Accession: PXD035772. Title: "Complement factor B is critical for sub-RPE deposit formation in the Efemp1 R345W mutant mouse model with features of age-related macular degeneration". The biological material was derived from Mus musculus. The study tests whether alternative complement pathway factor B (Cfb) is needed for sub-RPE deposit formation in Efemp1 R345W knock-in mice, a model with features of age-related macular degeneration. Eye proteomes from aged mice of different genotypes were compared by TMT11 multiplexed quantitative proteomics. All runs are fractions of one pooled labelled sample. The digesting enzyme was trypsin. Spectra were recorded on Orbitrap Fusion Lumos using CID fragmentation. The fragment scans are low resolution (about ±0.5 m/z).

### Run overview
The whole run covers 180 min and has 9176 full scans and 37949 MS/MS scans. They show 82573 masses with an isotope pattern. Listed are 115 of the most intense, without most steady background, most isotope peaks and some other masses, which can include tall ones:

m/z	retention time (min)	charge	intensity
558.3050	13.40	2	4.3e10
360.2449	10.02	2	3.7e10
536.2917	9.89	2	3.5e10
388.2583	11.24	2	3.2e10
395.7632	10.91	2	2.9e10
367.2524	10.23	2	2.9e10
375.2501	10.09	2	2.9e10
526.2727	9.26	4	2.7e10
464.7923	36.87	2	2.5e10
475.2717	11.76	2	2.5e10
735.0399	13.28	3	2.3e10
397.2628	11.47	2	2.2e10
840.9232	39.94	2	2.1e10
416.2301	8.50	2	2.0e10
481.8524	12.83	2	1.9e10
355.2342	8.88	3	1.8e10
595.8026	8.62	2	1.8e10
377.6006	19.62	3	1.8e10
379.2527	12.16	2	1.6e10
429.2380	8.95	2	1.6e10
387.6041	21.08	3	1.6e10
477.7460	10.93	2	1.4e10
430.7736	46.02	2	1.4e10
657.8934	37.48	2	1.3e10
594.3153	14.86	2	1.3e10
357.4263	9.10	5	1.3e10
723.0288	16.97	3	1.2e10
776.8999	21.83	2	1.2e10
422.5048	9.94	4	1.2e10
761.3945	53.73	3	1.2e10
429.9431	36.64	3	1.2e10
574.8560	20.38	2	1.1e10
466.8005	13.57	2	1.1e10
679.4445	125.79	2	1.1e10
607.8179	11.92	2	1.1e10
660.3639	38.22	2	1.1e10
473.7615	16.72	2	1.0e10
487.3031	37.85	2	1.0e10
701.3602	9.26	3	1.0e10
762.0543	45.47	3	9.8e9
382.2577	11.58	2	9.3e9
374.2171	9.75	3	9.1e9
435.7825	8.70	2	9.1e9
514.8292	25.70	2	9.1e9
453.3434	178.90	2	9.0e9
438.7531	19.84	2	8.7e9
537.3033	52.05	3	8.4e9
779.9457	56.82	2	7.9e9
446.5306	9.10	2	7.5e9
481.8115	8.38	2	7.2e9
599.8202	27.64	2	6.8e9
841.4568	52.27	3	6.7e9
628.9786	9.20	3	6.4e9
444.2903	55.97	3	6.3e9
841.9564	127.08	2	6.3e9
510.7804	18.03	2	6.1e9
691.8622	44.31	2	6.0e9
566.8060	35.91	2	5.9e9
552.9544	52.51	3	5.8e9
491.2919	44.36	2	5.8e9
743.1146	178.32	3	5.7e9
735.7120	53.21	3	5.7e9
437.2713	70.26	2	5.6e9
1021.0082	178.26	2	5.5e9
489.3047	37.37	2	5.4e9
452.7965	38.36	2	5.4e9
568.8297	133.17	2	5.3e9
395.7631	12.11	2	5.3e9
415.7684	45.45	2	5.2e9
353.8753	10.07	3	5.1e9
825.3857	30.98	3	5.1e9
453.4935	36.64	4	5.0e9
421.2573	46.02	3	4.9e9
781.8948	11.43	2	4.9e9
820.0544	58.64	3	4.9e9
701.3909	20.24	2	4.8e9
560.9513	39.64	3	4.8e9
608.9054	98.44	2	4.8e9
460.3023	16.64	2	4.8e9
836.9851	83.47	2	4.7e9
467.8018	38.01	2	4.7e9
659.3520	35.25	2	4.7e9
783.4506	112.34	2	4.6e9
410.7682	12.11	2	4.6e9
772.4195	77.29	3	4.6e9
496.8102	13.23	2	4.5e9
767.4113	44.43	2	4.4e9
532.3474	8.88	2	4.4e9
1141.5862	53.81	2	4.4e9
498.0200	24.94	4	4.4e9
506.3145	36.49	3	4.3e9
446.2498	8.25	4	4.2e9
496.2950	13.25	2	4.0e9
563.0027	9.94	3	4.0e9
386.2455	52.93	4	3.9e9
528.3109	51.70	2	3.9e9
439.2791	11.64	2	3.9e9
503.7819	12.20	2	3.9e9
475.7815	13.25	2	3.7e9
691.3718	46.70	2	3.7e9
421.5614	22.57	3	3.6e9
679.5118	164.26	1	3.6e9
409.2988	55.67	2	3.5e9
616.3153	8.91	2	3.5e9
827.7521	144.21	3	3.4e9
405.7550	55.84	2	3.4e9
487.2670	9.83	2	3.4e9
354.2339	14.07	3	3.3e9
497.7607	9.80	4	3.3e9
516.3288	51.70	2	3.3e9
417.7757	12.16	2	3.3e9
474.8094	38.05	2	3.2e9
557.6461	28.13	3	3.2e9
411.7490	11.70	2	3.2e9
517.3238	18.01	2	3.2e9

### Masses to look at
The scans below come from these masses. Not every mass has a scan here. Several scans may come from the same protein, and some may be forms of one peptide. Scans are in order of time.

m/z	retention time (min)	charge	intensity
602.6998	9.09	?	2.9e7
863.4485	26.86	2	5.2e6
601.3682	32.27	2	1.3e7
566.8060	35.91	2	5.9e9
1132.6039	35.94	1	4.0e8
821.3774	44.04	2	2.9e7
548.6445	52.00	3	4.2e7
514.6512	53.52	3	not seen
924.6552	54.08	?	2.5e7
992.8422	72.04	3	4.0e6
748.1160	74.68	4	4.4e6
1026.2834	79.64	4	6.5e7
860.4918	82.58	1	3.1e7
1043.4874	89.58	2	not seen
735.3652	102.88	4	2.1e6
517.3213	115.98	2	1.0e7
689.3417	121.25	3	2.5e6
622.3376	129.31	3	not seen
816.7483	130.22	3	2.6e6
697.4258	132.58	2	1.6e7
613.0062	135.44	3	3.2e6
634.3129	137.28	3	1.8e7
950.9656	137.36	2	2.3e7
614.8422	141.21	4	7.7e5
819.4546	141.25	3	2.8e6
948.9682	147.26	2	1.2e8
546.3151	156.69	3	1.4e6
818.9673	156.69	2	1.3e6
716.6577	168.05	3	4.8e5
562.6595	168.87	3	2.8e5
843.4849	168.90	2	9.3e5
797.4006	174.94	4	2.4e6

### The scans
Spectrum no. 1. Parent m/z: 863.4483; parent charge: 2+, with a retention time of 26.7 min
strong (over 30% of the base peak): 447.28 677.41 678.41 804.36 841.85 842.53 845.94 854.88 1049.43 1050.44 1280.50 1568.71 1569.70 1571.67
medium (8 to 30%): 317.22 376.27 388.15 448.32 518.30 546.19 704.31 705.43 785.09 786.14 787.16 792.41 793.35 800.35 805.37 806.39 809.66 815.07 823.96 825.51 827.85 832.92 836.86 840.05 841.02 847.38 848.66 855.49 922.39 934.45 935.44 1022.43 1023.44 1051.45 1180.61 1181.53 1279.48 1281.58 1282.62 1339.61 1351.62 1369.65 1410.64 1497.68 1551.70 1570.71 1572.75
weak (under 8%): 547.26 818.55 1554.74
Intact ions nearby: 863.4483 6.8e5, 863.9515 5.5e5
Rank 1: [+229.1629]-SAGTGTTEDTEAK[+229.1629]
Estimated probability: 99%
Other candidates: none
From: SAP domain-containing ribonucleoprotein (Sarnp, Q9D1J3)
Fragment assignments: 317.22 b1, 376.27 y1, 388.15 b2, 447.28 y2, 518.30 a4, 546.19 b4, 677.41 y4, 704.31 b6, 705.43 y12^2+, 792.41 y5, 854.88 prec-H2O^2+, 934.45 b8, 1022.43 y7, 1049.43 b9, 1180.61 y9, 1279.48 b11

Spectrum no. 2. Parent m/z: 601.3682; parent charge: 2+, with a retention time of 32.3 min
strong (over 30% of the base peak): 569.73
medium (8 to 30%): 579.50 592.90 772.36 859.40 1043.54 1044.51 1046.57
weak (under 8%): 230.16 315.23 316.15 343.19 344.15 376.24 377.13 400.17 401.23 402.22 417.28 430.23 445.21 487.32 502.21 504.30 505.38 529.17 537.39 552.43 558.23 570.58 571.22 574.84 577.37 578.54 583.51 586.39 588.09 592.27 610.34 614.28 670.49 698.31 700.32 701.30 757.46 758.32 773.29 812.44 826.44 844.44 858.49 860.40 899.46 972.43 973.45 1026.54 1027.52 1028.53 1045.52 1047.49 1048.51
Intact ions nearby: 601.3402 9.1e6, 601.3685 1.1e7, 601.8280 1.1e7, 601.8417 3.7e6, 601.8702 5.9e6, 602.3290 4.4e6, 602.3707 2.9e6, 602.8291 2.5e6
Rank 1: [+229.1629]-NTGPVQK[+229.1629]
Estimated probability: 90%
Other candidates: none
From: Sentrin-specific protease 7 (Senp7, Q8BUH8)
Fragment assignments: 344.15 b1, 376.24 y1, 377.13 y1 isotope, 445.21 b2, 502.21 b3, 504.30 y2, 505.38 y2 isotope, 586.39 y3-NH3, 698.31 b5, 700.32 y4, 701.30 y4 isotope, 757.46 y5, 758.32 y5 isotope, 826.44 b6, 858.49 y6

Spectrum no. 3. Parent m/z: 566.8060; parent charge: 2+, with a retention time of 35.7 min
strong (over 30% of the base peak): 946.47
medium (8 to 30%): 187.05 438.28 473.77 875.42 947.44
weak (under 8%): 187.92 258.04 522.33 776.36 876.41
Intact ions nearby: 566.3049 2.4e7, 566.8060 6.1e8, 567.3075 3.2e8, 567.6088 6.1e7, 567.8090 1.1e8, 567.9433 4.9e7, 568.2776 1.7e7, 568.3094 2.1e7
Rank 1: [+229.1629]-TETSQVAPA
Estimated probability: 90%
Other candidates: none
From: Rhodopsin (Rho, P15409)
Fragment assignments: 187.05 y2, 258.04 y3, 776.36 b5, 875.42 b6, 876.41 b6 isotope, 946.47 b7, 947.44 b7 isotope

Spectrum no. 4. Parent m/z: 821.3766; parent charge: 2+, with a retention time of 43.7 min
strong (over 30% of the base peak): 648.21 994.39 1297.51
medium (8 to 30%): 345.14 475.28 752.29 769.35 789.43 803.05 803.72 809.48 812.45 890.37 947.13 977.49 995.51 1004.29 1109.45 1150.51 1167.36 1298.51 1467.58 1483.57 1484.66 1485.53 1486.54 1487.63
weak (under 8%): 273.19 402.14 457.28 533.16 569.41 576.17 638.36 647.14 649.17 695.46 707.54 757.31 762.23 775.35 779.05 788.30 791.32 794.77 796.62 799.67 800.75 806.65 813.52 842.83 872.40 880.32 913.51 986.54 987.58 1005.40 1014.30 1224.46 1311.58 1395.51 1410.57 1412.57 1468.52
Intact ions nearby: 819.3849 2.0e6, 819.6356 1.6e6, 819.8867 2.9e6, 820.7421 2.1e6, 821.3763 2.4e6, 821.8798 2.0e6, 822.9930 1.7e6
Rank 1: [+229.1629]-DGMDNQGGYGSVGR
Estimated probability: 99%
Other candidates: none
From: Heterogeneous nuclear ribonucleoprotein H3 (Hnrnph3, D3Z3N4)
Fragment assignments: 345.14 b1, 402.14 b2, 457.28 y5-H2O, 475.28 y5, 533.16 b3, 638.36 y6, 648.21 b4, 752.29 y8, 762.23 b5, 812.45 prec-H2O^2+, 872.40 b6-H2O, 880.32 y9, 890.37 b6, 994.39 y10, 995.51 y10 isotope, 1004.29 b8, 1005.40 b8 isotope, 1109.45 y11, 1167.36 b9, 1224.46 b10, 1297.51 y13, 1298.51 y13 isotope, 1311.58 b11, 1410.57 b12, 1467.58 b13, 1468.52 b13 isotope

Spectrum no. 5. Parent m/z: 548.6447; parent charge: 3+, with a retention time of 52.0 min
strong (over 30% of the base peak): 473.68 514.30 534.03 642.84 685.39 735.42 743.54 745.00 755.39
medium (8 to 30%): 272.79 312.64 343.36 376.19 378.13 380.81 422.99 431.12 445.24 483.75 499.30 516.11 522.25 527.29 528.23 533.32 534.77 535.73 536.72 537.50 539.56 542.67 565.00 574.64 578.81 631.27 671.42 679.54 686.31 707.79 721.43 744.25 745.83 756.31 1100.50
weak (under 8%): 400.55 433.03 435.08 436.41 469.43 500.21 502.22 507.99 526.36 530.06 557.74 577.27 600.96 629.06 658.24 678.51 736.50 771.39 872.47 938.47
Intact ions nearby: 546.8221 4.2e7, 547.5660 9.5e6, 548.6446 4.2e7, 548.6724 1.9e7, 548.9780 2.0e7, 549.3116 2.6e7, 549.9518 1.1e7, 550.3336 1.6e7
Rank 1: [+229.1629]-SARPFTPGLQGQR
Estimated probability: 99%
Other candidates: none
From: Synaptopodin 2-like protein (Synpo2l, Q8BWB1)
Fragment assignments: 272.79 b3^2+, 378.13 y7^2+, 436.41 b6-H2O^2+, 445.24 b6^2+, 502.22 y9^2+, 522.25 b8^2+, 526.36 b3-H2O, 527.29 b3-NH3, 578.81 b9^2+, 629.06 y11^2+, 642.84 b10^2+, 658.24 y6, 671.42 b11^2+, 735.42 b12^2+, 755.39 y7, 756.31 y7 isotope, 771.39 b5-NH3, 872.47 b6-NH3, 1100.50 y10

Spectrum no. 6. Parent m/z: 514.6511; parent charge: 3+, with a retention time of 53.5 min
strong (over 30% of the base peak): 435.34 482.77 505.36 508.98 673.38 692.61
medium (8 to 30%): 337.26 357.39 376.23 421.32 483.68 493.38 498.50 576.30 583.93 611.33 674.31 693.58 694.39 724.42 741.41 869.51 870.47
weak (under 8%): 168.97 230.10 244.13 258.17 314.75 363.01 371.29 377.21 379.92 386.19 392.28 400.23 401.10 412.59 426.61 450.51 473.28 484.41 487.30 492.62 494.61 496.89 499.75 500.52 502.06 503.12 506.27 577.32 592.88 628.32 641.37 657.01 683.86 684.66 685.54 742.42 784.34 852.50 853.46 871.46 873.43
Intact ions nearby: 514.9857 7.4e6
Rank 1: [+229.1629]-REIIQPAEK[+229.1629]
Estimated probability: 99%
Other candidates: none
From: Periostin (Postn, Q62009)
Fragment assignments: 258.17 b2^2+, 337.26 y4^2+, 371.29 b4^2+, 376.23 y1, 377.21 y1 isotope, 386.19 b1, 435.34 b5^2+, 505.36 y2, 506.27 y2 isotope, 508.98 prec-H2O^3+, 576.30 y3, 577.32 y3 isotope, 583.93 b8^2+, 611.33 b3-NH3, 628.32 b3, 673.38 y4, 674.31 y4 isotope, 724.42 b4-NH3, 741.41 b4, 742.42 b4 isotope, 852.50 b5-NH3, 853.46 b5-NH3 isotope, 869.51 b5, 870.47 b5 isotope

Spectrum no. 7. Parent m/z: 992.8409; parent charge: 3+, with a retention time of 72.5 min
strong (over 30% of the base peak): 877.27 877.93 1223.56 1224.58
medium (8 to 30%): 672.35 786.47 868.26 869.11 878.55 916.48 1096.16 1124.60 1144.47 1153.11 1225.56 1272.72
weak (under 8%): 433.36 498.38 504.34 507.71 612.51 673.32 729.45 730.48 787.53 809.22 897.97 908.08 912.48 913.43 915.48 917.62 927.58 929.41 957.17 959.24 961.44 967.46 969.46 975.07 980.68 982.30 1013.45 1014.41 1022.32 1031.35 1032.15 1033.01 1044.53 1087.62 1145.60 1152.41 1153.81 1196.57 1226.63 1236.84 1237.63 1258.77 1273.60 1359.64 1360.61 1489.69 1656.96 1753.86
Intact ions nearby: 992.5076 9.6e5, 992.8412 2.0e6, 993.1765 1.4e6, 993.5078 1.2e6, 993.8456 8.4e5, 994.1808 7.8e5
Rank 1: [+229.1629]-TEGHEETPLPPAQSQTQ[+0.9840]EGGPAAGK[+229.1629]
Estimated probability: 85%
Other candidates: [+229.1629]-TEGHEETPLPPAQSQ[+0.9840]TQEGGPAAGK[+229.1629] (10%)
The fragments leave the site open.
From: Microtubule-associated protein 6 (Map6, Q7TSJ2)
Fragment assignments, assuming the first: 433.36 y2, 504.34 y3, 672.35 y5, 673.32 y5 isotope, 729.45 y6, 730.48 y6 isotope, 786.47 y7, 787.53 y7 isotope, 877.27 y16^2+, 912.48 b6, 915.48 y8, 916.48 b15^2+, 1013.45 b7, 1044.53 y9, 1096.16 b18^2+, 1124.60 b19^2+, 1144.47 b20-NH3^2+ or b20-H2O^2+, 1153.11 b20^2+, 1223.56 b9, 1272.72 b23^2+, 1360.61 y12, 1753.86 y16

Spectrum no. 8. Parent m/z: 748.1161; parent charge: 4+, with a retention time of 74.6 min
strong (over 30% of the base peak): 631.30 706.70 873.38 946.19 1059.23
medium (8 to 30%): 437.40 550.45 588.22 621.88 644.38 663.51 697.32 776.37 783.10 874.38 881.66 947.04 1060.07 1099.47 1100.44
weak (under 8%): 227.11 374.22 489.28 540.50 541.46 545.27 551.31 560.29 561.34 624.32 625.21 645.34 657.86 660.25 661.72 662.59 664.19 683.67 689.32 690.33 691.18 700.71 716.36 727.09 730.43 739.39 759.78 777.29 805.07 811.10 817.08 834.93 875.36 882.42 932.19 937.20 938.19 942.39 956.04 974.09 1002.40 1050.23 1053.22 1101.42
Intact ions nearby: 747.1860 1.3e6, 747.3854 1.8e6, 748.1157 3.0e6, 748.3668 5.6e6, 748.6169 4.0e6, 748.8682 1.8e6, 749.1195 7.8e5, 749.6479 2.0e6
Rank 1: [+229.1629]-ELGDIQGHSRPVNEEPEPSEADAAGR
Estimated probability: 99%
Other candidates: none
From: Sperm antigen with calponin homology and coiled-coil domains 1 (Specc1, A0A0J9YTU3)
Fragment assignments: 374.22 y4, 437.40 y9^2+, 489.28 y5, 550.45 y11^2+, 560.29 y6, 561.34 y6 isotope, 588.22 b14^3+, 631.30 b15^3+, 644.38 b4, 645.34 b4 isotope, 663.51 b16^3+, 689.32 y7, 690.33 y7 isotope, 706.70 b17^3+, 776.37 y8, 777.29 y8 isotope, 783.10 y22^3+, 817.08 b13^2+, 873.38 y9, 874.38 y9 isotope, 881.66 b14^2+, 946.19 b15^2+, 956.04 y18^2+, 1002.40 y10, 1053.22 y20^2+, 1059.23 b17^2+, 1099.47 y11, 1100.44 y11 isotope

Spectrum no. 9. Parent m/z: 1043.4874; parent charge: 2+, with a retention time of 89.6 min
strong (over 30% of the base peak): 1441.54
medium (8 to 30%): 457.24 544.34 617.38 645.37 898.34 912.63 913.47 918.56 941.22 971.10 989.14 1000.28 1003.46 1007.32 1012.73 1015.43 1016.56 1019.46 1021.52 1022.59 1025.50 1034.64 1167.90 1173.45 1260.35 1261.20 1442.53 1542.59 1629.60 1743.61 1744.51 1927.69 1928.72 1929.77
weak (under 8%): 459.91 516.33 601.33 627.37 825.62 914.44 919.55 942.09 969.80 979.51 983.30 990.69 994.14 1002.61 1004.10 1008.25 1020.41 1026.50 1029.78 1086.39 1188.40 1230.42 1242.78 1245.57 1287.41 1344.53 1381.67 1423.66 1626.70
Rank 1: [+229.1629]-LNSTPGGGSGMGGSGMGGYGR
Estimated probability: 99%
Other candidates: none
From: Heterogeneous nuclear ribonucleoprotein H3 (Hnrnph3, D3Z3N4)
Fragment assignments: 457.24 b2, 516.33 a3, 544.34 b3, 617.38 a4, 627.37 b4-H2O, 645.37 b4, 898.34 y10, 913.47 b8, 914.44 b8 isotope, 1034.64 prec-H2O^2+, 1086.39 y12, 1173.45 y13, 1188.40 b11, 1230.42 y14, 1245.57 b12, 1287.41 y15, 1344.53 y16, 1423.66 y17-H2O, 1441.54 y17, 1442.53 y17 isotope, 1542.59 y18, 1629.60 y19, 1743.61 y20, 1744.51 y20 isotope

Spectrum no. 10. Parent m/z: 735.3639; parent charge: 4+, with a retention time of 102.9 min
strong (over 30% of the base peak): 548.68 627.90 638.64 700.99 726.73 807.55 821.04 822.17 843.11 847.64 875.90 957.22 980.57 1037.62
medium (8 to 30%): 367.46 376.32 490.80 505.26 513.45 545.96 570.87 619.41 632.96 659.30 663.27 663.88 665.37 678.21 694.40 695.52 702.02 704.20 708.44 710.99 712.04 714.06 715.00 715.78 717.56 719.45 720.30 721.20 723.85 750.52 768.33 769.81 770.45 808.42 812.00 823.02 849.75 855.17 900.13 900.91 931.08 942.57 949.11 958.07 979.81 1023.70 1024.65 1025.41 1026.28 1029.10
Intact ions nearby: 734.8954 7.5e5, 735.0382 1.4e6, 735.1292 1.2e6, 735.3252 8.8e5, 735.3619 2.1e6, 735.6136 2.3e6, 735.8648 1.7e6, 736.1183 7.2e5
Rank 1: [+229.1629]-HLGQSLDC[+57.0215]NANVYM[+15.9949]RPW[+31.9898]ENK[+229.1629]
Estimated probability: 65%
Other candidates: [+229.1629]-HLGQSLDC[+57.0215]NANVYMRP[+15.9949]W[+31.9898]ENK[+229.1629] (15%); none of these (20%)
The fragments leave the site open.
From: Kininogen-1 (Kng1, O08677)
Fragment assignments, assuming the first: 376.32 y1, 490.80 b7^2+, 545.96 y6^2+, 570.87 b8^2+, 619.41 y3, 627.90 b9^2+, 665.37 b4, 700.99 y8^2+, 720.30 b11^2+, 769.81 b12^2+, 807.55 y10^2+, 843.11 y11^2+, 900.13 y12^2+, 980.57 b7, 1037.62 y14^2+

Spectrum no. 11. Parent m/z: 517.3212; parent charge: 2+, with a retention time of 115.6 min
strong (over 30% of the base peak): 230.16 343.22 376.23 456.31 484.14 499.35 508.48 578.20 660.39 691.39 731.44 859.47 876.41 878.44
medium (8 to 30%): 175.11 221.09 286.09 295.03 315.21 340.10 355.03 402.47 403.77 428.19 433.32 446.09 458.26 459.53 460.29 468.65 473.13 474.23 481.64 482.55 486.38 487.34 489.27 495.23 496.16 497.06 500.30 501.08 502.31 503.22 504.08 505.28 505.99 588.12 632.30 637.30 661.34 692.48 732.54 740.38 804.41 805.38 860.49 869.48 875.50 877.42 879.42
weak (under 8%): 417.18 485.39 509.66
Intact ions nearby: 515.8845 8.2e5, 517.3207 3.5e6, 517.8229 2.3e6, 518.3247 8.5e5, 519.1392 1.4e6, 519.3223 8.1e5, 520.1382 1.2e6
Rank 1: [+229.1629]-LIGFAQR
Estimated probability: 55%
Other candidates: none of these (45%)
From: H(+)/Cl(-) exchange transporter 4 (Clcn4, Q61418), if the peptide is right
Fragment assignments: 175.11 y1, 286.09 y2-NH3, 315.21 a1, 343.22 b1, 456.31 b2, 495.23 b3-H2O, 508.48 prec-H2O^2+, 578.20 y5, 660.39 b4, 661.34 b4 isotope, 691.39 y6, 692.48 y6 isotope, 731.44 b5, 732.54 b5 isotope, 859.47 b6, 860.49 b6 isotope

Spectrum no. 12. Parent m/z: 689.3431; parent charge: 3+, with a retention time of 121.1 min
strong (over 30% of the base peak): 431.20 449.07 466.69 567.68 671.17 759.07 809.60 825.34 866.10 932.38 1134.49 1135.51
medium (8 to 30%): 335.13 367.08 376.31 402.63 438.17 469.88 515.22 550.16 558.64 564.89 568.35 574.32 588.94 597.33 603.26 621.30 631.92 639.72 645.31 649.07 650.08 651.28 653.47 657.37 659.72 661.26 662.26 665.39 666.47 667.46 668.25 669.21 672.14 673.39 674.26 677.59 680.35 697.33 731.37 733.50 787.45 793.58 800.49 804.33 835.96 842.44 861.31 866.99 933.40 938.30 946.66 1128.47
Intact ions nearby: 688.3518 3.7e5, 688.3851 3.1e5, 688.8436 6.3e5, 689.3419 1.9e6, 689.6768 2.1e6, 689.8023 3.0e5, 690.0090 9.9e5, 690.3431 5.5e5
Rank 1: [+229.1629]-SGQC[+57.0215]AAGAPVLQFTNC[+57.0215]R
Estimated probability: 99%
Other candidates: none
From: N-acetylglucosamine-6-phosphate deacetylase (Amdhd2, Q8JZV7)
Fragment assignments: 335.13 y2, 431.20 y3-H2O or b7^2+, 449.07 y3, 466.69 b8^2+, 469.88 y7^2+, 515.22 b9^2+, 550.16 y4, 564.89 b10^2+, 567.68 y9^2+, 603.26 y10^2+, 621.30 b11^2+, 631.92 y11^2+, 662.26 b4, 697.33 y5, 759.07 b13^2+, 800.49 b14-H2O^2+, 804.33 b6, 809.60 b14^2+, 825.34 y6, 861.31 b7, 932.38 b8, 933.40 b8 isotope, 938.30 y7, 946.66 b16^2+, 1128.47 b10, 1134.49 y9, 1135.51 y9 isotope

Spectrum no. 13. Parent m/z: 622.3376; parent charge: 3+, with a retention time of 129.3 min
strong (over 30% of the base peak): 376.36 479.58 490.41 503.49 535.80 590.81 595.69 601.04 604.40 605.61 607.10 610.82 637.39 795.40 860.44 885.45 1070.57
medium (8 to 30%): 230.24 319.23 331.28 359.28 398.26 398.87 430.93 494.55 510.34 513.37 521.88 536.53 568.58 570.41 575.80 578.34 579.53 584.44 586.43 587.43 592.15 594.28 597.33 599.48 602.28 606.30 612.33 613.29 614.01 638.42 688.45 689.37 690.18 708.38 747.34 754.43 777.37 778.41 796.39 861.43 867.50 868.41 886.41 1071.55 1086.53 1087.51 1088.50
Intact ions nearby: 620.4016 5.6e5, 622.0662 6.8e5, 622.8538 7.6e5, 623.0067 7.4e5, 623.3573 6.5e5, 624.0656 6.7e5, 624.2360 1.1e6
Rank 1: [+229.1629]-QNGW[+31.9898]LPISAM[+15.9949]NK[+229.1629]
Estimated probability: 85%
Other candidates: none of these (15%)
From: NADH dehydrogenase [ubiquinone] flavoprotein 2, mitochondrial (Ndufv2, Q9D6J6)
Fragment assignments: 319.23 y3^2+, 359.28 y1-NH3, 376.36 y1, 398.26 y5^2+, 479.58 b6^2+, 490.41 y2, 503.49 y7^2+, 535.80 b7^2+, 570.41 b8-H2O^2+, 579.53 b8^2+, 637.39 y3, 638.42 y3 isotope, 688.45 b10^2+ or y10-H2O^2+, 708.38 y4, 747.34 b4, 754.43 y11^2+, 795.40 y5, 796.39 y5 isotope, 860.44 b5, 861.43 b5 isotope, 1070.57 b7, 1071.55 b7 isotope

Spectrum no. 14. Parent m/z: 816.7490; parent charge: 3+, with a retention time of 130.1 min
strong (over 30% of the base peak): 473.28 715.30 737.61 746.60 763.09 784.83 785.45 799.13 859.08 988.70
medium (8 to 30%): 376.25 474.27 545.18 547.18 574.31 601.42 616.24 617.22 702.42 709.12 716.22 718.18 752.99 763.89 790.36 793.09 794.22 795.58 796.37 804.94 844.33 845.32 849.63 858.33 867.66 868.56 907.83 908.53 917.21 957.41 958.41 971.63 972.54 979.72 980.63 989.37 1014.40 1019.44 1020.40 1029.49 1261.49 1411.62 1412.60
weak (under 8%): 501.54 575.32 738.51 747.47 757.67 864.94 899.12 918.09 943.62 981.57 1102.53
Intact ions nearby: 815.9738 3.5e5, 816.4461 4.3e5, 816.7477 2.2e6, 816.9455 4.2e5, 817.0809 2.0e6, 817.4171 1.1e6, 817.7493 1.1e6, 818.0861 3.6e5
Rank 1: [+42.0106]-TTENGAVELGSQSLSTEQTPK[+229.1629]
Estimated probability: 99%
Other candidates: none
From: Myosin light chain kinase 2, skeletal/cardiac muscle (Mylk2, Q8VCR8)
Fragment assignments: 376.25 y1, 473.28 y2, 474.27 y2 isotope, 545.18 b5, 574.31 y3, 575.32 y3 isotope, 616.24 b6, 617.22 b6 isotope, 702.42 y4, 715.30 b7 or b14^2+, 718.18 y11^2+, 746.60 y12^2+, 844.33 b8, 845.32 b8 isotope, 864.94 b17-H2O^2+, 867.66 y14^2+, 917.21 y15^2+, 943.62 y16-H2O^2+, 957.41 b9, 958.41 b9 isotope, 988.70 b19^2+, 1014.40 b10, 1019.44 y7, 1020.40 y7 isotope, 1102.53 y19^2+, 1411.62 b14-H2O, 1412.60 b14-NH3

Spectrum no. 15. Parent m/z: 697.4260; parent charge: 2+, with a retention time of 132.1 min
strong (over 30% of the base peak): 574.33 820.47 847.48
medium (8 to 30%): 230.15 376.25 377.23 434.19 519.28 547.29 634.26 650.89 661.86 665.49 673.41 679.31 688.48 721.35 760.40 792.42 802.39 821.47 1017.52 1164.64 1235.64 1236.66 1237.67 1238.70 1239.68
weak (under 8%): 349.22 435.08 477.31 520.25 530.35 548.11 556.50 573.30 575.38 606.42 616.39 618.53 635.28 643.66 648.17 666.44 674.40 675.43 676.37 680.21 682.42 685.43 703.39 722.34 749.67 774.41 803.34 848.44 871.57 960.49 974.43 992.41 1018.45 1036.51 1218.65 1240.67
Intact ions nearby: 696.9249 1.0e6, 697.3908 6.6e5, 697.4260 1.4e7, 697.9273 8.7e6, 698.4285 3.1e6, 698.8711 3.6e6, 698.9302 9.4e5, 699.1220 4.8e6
Rank 1: [+229.1629]-FGISSVPTK[+229.1629]
Estimated probability: 99%
Other candidates: none
From: SAP domain-containing ribonucleoprotein (Sarnp, Q9D1J3)
Fragment assignments: 349.22 a1, 376.25 y1, 377.23 b1, 434.19 b2, 435.08 b2 isotope, 477.31 y2, 519.28 a3, 547.29 b3, 548.11 b3 isotope, 574.33 y3, 575.38 y3 isotope, 606.42 a4, 616.39 b4-H2O, 634.26 b4, 635.28 b4 isotope, 673.41 y4, 674.40 y4 isotope, 688.48 prec-H2O^2+, 703.39 b5-H2O, 721.35 b5, 722.34 b5 isotope, 760.40 y5, 792.42 a6, 802.39 b6-H2O, 803.34 b6-H2O isotope, 820.47 b6, 821.47 b6 isotope, 847.48 y6, 848.44 y6 isotope, 960.49 y7, 1017.52 y8

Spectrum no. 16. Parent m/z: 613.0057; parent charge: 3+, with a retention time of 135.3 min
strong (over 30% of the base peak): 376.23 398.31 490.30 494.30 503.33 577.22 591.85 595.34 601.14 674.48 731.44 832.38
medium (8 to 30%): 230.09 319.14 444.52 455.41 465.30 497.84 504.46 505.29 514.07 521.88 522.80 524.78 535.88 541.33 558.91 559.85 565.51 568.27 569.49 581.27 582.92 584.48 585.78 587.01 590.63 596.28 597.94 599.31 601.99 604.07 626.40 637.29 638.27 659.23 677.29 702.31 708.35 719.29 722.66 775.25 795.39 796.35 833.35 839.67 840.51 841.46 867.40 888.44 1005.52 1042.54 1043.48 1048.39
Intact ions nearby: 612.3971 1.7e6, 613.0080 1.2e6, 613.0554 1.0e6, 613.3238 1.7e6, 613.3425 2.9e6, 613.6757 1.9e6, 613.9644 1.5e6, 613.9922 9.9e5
Against scan 13, the neutral mass is about 28.00 Da lighter. Recurring here: that scan's y1, y2, y3, y3^2+, y4, y5, y5^2+ and y7^2+. Shifted by that mass, divided by the ion's charge: that scan's b4 to 719.29, b5 to 832.38, b6^2+ to 465.30, b7 to 1042.54, b7^2+ to 521.88.
Rank 1: [+229.1629]-QNGW[+3.9949]LPISAM[+15.9949]NK[+229.1629]
Estimated probability: 85%
Other candidates: none of these (15%)
From: NADH dehydrogenase [ubiquinone] flavoprotein 2, mitochondrial (Ndufv2, Q9D6J6)
Fragment assignments: 319.14 y3^2+, 376.23 y1, 398.31 y5^2+, 465.30 b6^2+, 490.30 y2, 503.33 y7^2+, 521.88 b7^2+, 565.51 b8^2+, 591.85 b9-H2O^2+, 601.14 b9^2+, 637.29 y3, 638.27 y3 isotope, 674.48 b10^2+, 702.31 b4-NH3, 708.35 y4, 719.29 b4, 731.44 b11^2+, 795.39 y5, 796.35 y5 isotope, 832.38 b5, 833.35 b5 isotope, 1005.52 y7, 1042.54 b7, 1043.48 b7 isotope

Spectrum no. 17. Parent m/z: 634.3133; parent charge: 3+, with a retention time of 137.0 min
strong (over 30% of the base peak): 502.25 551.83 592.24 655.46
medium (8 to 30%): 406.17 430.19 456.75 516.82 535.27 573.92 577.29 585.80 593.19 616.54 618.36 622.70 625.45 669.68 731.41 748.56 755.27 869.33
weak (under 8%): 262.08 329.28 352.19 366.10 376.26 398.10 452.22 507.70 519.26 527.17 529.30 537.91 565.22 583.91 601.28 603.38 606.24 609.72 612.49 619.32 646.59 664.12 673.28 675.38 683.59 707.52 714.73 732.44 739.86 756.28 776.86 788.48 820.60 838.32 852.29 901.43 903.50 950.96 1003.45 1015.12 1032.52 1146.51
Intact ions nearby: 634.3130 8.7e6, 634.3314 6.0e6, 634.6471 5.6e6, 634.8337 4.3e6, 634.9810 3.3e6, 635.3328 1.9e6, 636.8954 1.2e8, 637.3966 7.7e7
Rank 1: [+229.1629]-W[+3.9949]VVIGDENYGEGSSR
Estimated probability: 90%
Other candidates: none
From: Aconitate hydratase, mitochondrial (Aco2, Q99KI0)
Fragment assignments: 262.08 y2, 406.17 y4, 516.82 b7^2+, 519.26 b2, 535.27 y5, 573.92 b8^2+, 585.80 y11^2+, 592.24 y6, 593.19 y6 isotope, 618.36 b3, 619.32 b3 isotope, 655.46 b9^2+, 731.41 b4, 732.44 b4 isotope, 748.56 b11^2+, 755.27 y7, 756.28 y7 isotope, 776.86 b12^2+, 788.48 b5, 852.29 y8-NH3, 869.33 y8, 903.50 b6, 1032.52 b7, 1146.51 b8

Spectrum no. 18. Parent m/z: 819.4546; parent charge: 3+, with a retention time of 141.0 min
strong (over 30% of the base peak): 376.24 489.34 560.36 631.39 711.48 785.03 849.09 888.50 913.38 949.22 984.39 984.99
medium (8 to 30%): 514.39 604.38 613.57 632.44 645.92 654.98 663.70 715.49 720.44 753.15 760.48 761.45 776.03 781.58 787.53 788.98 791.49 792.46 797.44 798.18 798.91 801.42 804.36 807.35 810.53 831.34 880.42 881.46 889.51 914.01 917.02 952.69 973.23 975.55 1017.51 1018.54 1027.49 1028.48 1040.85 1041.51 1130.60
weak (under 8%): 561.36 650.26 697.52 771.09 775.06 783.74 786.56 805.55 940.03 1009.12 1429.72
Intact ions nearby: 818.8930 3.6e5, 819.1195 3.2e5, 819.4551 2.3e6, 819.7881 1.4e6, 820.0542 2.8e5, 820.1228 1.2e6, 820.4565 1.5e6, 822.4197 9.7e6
Rank 1: [+229.1629]-VLAHTEM[+15.9949]PTTLEGAEAAIK[+229.1629]
Estimated probability: 99%
Other candidates: none
From: Spectrin beta chain, non-erythrocytic 1 (Sptbn1, Q62261)
Fragment assignments: 376.24 y1, 489.34 y2, 514.39 b7^2+, 560.36 y3, 561.36 y3 isotope, 604.38 b9-H2O^2+, 613.57 b9^2+, 631.39 y4, 632.44 y4 isotope, 650.26 b4, 654.98 b10-H2O^2+, 663.70 b10^2+, 711.48 b11-H2O^2+, 715.49 y12^2+, 720.44 b11^2+, 760.48 y5, 761.45 y5 isotope, 776.03 b12-H2O^2+, 785.03 b12^2+, 788.98 y13^2+, 804.36 b13-H2O^2+, 831.34 y6, 849.09 b14^2+, 880.42 b6, 888.50 y7, 889.51 y7 isotope, 913.38 b15^2+, 940.03 b16-H2O^2+, 949.22 b16^2+, 975.55 b17-H2O^2+, 984.39 b17^2+, 1017.51 y8, 1018.54 y8 isotope, 1027.49 b7, 1028.48 b7 isotope, 1041.51 b18^2+, 1130.60 y9, 1429.72 y12

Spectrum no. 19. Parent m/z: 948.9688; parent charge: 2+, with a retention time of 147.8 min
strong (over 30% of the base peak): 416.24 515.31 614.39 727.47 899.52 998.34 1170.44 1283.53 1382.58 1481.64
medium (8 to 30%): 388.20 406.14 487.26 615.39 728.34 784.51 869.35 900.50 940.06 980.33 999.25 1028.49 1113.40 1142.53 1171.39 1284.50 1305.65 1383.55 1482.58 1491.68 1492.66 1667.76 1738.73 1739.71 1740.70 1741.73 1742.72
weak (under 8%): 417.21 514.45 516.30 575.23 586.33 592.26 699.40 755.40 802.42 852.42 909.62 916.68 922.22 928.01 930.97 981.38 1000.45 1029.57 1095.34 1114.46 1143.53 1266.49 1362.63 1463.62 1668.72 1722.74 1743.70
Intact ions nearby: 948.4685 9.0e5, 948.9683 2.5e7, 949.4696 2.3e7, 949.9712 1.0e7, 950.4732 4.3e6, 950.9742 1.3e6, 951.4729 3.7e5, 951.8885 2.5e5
Compared with scan 17, this peptide measures about 4.00 Da lighter. Shared peaks include that scan's y4, y6, y7 and y8. Shifted by that mass: scan 17's b2 to 515.31, b3 to 614.39, b4 to 727.47, b5 to 784.51, b6 to 899.52.
Rank 1: [+229.1629]-WVVIGDENYGEGSSR
Estimated probability: 99%
Other candidates: none
From: Aconitate hydratase, mitochondrial (Aco2, Q99KI0)
Fragment assignments: 388.20 a1 or y4-H2O, 406.14 y4, 416.24 b1, 417.21 b1 isotope, 487.26 a2, 515.31 b2, 516.30 b2 isotope, 575.23 y6-NH3, 586.33 a3, 592.26 y6, 614.39 b3, 615.39 b3 isotope, 699.40 a4, 727.47 b4, 728.34 b4 isotope, 755.40 y7, 784.51 b5, 852.42 y8-NH3, 869.35 y8, 899.52 b6, 900.50 b6 isotope, 940.06 prec-H2O^2+, 980.33 y9-H2O, 998.34 y9, 999.25 y9 isotope, 1028.49 b7, 1029.57 b7 isotope, 1095.34 y10-H2O, 1113.40 y10, 1114.46 y10 isotope, 1142.53 b8, 1143.53 b8 isotope, 1170.44 y11, 1171.39 y11 isotope, 1266.49 y12-NH3, 1283.53 y12, 1284.50 y12 isotope, 1305.65 b9, 1362.63 b10, 1382.58 y13, 1383.55 y13 isotope, 1463.62 y14-H2O, 1481.64 y14, 1482.58 y14 isotope, 1491.68 b11, 1492.66 b11 isotope, 1722.74 b14

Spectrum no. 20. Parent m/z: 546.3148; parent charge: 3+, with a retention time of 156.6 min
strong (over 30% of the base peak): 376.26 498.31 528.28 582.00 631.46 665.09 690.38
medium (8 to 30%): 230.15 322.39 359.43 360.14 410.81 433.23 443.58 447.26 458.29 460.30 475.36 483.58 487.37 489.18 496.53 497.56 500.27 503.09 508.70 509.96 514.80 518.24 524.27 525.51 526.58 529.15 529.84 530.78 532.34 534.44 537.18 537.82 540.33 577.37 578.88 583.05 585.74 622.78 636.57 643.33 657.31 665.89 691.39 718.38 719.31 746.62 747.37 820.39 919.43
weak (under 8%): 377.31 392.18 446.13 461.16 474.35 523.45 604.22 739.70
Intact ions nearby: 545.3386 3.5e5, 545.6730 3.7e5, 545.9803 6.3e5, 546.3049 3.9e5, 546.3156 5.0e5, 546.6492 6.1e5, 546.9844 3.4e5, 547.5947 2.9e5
Rank 1: [+229.1629]-DLAQYVNEVK[+229.1629]
Estimated probability: 99%
Other candidates: none
From: Guanine nucleotide exchange factor VAV3 (Vav3, Q9R0C8)
Fragment assignments: 376.26 y1, 377.31 y1 isotope, 410.81 b5^2+, 458.29 b2, 460.30 b6^2+, 475.36 y2, 582.00 b8^2+, 604.22 y3, 631.46 b9^2+, 657.31 b4, 718.38 y4, 820.39 b5, 919.43 b6

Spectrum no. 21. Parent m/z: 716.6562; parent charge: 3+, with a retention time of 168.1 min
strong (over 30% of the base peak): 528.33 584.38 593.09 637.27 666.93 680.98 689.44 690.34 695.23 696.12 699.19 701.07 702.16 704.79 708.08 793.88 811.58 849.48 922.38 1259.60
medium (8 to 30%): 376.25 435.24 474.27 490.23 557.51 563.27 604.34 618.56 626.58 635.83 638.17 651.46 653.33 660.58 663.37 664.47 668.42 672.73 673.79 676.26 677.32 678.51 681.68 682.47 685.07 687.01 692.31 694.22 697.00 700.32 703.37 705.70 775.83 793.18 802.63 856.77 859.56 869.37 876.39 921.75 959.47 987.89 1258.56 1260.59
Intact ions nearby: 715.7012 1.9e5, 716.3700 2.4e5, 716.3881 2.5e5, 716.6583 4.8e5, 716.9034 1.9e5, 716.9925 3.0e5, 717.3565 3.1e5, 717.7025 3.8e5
Rank 1: [+229.1629]-DTFFEEDAC[+57.0215]QLQEMR
Estimated probability: 90%
Other candidates: none
From: Microtubule cross-linking factor 3 (Mtcl3, Q6NZL0)
Fragment assignments: 435.24 y3, 557.51 b7^2+, 563.27 y4, 593.09 b8^2+ or b3, 672.73 b9^2+, 676.26 y5, 704.79 y11^2+, 793.18 b11^2+, 869.37 b5, 922.38 b13^2+

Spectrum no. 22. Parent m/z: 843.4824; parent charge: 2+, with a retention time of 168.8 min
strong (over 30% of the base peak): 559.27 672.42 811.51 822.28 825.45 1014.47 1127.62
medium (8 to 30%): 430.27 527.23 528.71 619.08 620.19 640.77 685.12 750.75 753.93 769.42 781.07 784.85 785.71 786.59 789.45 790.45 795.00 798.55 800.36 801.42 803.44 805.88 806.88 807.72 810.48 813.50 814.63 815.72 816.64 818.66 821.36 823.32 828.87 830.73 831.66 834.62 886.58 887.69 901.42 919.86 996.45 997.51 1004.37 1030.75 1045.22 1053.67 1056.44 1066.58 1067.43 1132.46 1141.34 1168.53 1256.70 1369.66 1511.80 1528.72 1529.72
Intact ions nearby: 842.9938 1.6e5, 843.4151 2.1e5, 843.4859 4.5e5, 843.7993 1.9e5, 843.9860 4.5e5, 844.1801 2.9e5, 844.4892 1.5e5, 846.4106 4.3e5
Rank 1: [+229.1629]-SLEIQTLPTALDR
Estimated probability: 98%
Other candidates: none
From: Chromodomain-helicase-DNA-binding protein 5 (Chd5, A2A8L1)
Fragment assignments: 430.27 b2, 559.27 b3, 672.42 y6 or b4, 800.36 b5, 834.62 prec-H2O^2+, 886.58 y8, 887.69 y8 isotope, 901.42 b6, 996.45 b7-H2O or y9-H2O, 997.51 b7-NH3 or y9-NH3, 1014.47 y9, 1127.62 y10, 1256.70 y11, 1369.66 y12, 1511.80 b12

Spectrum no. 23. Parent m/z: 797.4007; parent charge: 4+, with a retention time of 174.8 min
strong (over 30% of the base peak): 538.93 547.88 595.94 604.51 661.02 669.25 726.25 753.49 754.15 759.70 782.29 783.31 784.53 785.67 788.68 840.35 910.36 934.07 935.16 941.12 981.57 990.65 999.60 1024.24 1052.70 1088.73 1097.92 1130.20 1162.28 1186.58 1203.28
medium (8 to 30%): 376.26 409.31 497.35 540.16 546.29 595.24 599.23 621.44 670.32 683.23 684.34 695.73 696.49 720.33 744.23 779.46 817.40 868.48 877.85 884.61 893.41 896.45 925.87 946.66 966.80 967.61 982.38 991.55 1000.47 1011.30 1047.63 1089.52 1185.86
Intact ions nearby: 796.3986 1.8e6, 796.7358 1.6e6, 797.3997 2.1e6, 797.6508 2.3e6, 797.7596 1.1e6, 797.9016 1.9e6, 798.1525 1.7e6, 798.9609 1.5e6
Rank 1: [+229.1629]-HPNGTQETILLNHTFNETQIEW[+31.9898]FR
Estimated probability: 85%
Other candidates: none of these (15%)
From: Aconitate hydratase, mitochondrial (Aco2, Q99KI0)
Fragment assignments: 497.35 b7^2+, 547.88 b8^2+, 604.51 b9^2+, 661.02 b10^2+ or y15^3+, 669.25 y4, 670.32 y4 isotope, 683.23 b16^3+, 782.29 y5, 783.31 y5 isotope, 840.35 b20^3+, 868.48 y13-H2O^2+, 877.85 y13^2+, 884.61 b14-H2O^2+, 893.41 b14^2+ or y6-NH3, 910.36 y6, 934.07 y14^2+, 941.12 y23^3+, 966.80 b15^2+, 990.65 y15^2+, 1011.30 y7, 1024.24 b16^2+, 1088.73 b17^2+, 1097.92 y17^2+, 1162.28 y18^2+, 1203.28 b19^2+

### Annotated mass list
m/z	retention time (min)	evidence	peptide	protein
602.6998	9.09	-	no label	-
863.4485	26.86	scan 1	[+229.1629]-SAGTGTTEDTEAK[+229.1629]	Sarnp
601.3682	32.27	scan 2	[+229.1629]-NTGPVQK[+229.1629]	Senp7
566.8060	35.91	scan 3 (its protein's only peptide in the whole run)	[+229.1629]-TETSQVAPA	Rho (rests on one peptide)
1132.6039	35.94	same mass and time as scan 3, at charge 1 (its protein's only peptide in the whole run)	[+229.1629]-TETSQVAPA	Rho (rests on one peptide)
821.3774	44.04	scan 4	[+229.1629]-DGMDNQGGYGSVGR	Hnrnph3
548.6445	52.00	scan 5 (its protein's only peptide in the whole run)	[+229.1629]-SARPFTPGLQGQR	Synpo2l (rests on one peptide)
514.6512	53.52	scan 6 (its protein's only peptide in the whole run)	[+229.1629]-REIIQPAEK[+229.1629]	Postn (rests on one peptide)
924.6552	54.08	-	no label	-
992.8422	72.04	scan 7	[+229.1629]-TEGHEETPLPPAQSQTQ[+0.9840]EGGPAAGK[+229.1629] (site uncertain)	Map6
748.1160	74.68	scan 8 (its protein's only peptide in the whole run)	[+229.1629]-ELGDIQGHSRPVNEEPEPSEADAAGR	Specc1 (rests on one peptide)
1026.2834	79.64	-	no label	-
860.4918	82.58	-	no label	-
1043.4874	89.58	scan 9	[+229.1629]-LNSTPGGGSGMGGSGMGGYGR	Hnrnph3
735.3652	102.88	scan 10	[+229.1629]-HLGQSLDC[+57.0215]NANVYM[+15.9949]RPW[+31.9898]ENK[+229.1629] (site uncertain)	Kng1
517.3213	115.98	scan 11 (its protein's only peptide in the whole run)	[+229.1629]-LIGFAQR (uncertain)	Clcn4, if the peptide is right (rests on one peptide)
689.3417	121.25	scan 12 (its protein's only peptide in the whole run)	[+229.1629]-SGQC[+57.0215]AAGAPVLQFTNC[+57.0215]R	Amdhd2 (rests on one peptide)
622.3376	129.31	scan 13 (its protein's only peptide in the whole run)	[+229.1629]-QNGW[+31.9898]LPISAM[+15.9949]NK[+229.1629]	Ndufv2 (rests on one peptide)
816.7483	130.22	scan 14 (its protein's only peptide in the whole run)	[+42.0106]-TTENGAVELGSQSLSTEQTPK[+229.1629]	Mylk2 (rests on one peptide)
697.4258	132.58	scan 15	[+229.1629]-FGISSVPTK[+229.1629]	Sarnp
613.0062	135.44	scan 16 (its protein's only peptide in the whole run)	[+229.1629]-QNGW[+3.9949]LPISAM[+15.9949]NK[+229.1629]	Ndufv2 (rests on one peptide)
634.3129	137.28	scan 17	[+229.1629]-W[+3.9949]VVIGDENYGEGSSR	Aco2
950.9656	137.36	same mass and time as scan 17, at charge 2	[+229.1629]-W[+3.9949]VVIGDENYGEGSSR	Aco2
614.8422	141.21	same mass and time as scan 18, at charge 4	[+229.1629]-VLAHTEM[+15.9949]PTTLEGAEAAIK[+229.1629]	Sptbn1
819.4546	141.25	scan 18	[+229.1629]-VLAHTEM[+15.9949]PTTLEGAEAAIK[+229.1629]	Sptbn1
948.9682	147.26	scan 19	[+229.1629]-WVVIGDENYGEGSSR	Aco2
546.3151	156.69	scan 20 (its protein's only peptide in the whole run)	[+229.1629]-DLAQYVNEVK[+229.1629]	Vav3 (rests on one peptide)
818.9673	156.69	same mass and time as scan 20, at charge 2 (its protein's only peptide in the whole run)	[+229.1629]-DLAQYVNEVK[+229.1629]	Vav3 (rests on one peptide)
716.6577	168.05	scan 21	[+229.1629]-DTFFEEDAC[+57.0215]QLQEMR	Mtcl3
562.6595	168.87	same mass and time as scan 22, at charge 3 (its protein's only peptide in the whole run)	[+229.1629]-SLEIQTLPTALDR	Chd5 (rests on one peptide)
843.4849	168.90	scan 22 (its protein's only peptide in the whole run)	[+229.1629]-SLEIQTLPTALDR	Chd5 (rests on one peptide)
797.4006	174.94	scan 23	[+229.1629]-HPNGTQETILLNHTFNETQIEW[+31.9898]FR	Aco2

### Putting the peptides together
- Scans 1 and 15: 2 peptides of SAP domain-containing ribonucleoprotein (Sarnp, Q9D1J3). These scans cover residues 127-135 and 187-199 of its 210 residues.
- Scans 4 and 9: 2 peptides of Heterogeneous nuclear ribonucleoprotein H3 (Hnrnph3, D3Z3N4). These scans cover residues 267-301 of its 346 residues.
- Scans 17, 19 and 23: 2 peptides of Aconitate hydratase, mitochondrial (Aco2, Q99KI0). These scans cover residues 657-671 and 744-767 of its 780 residues.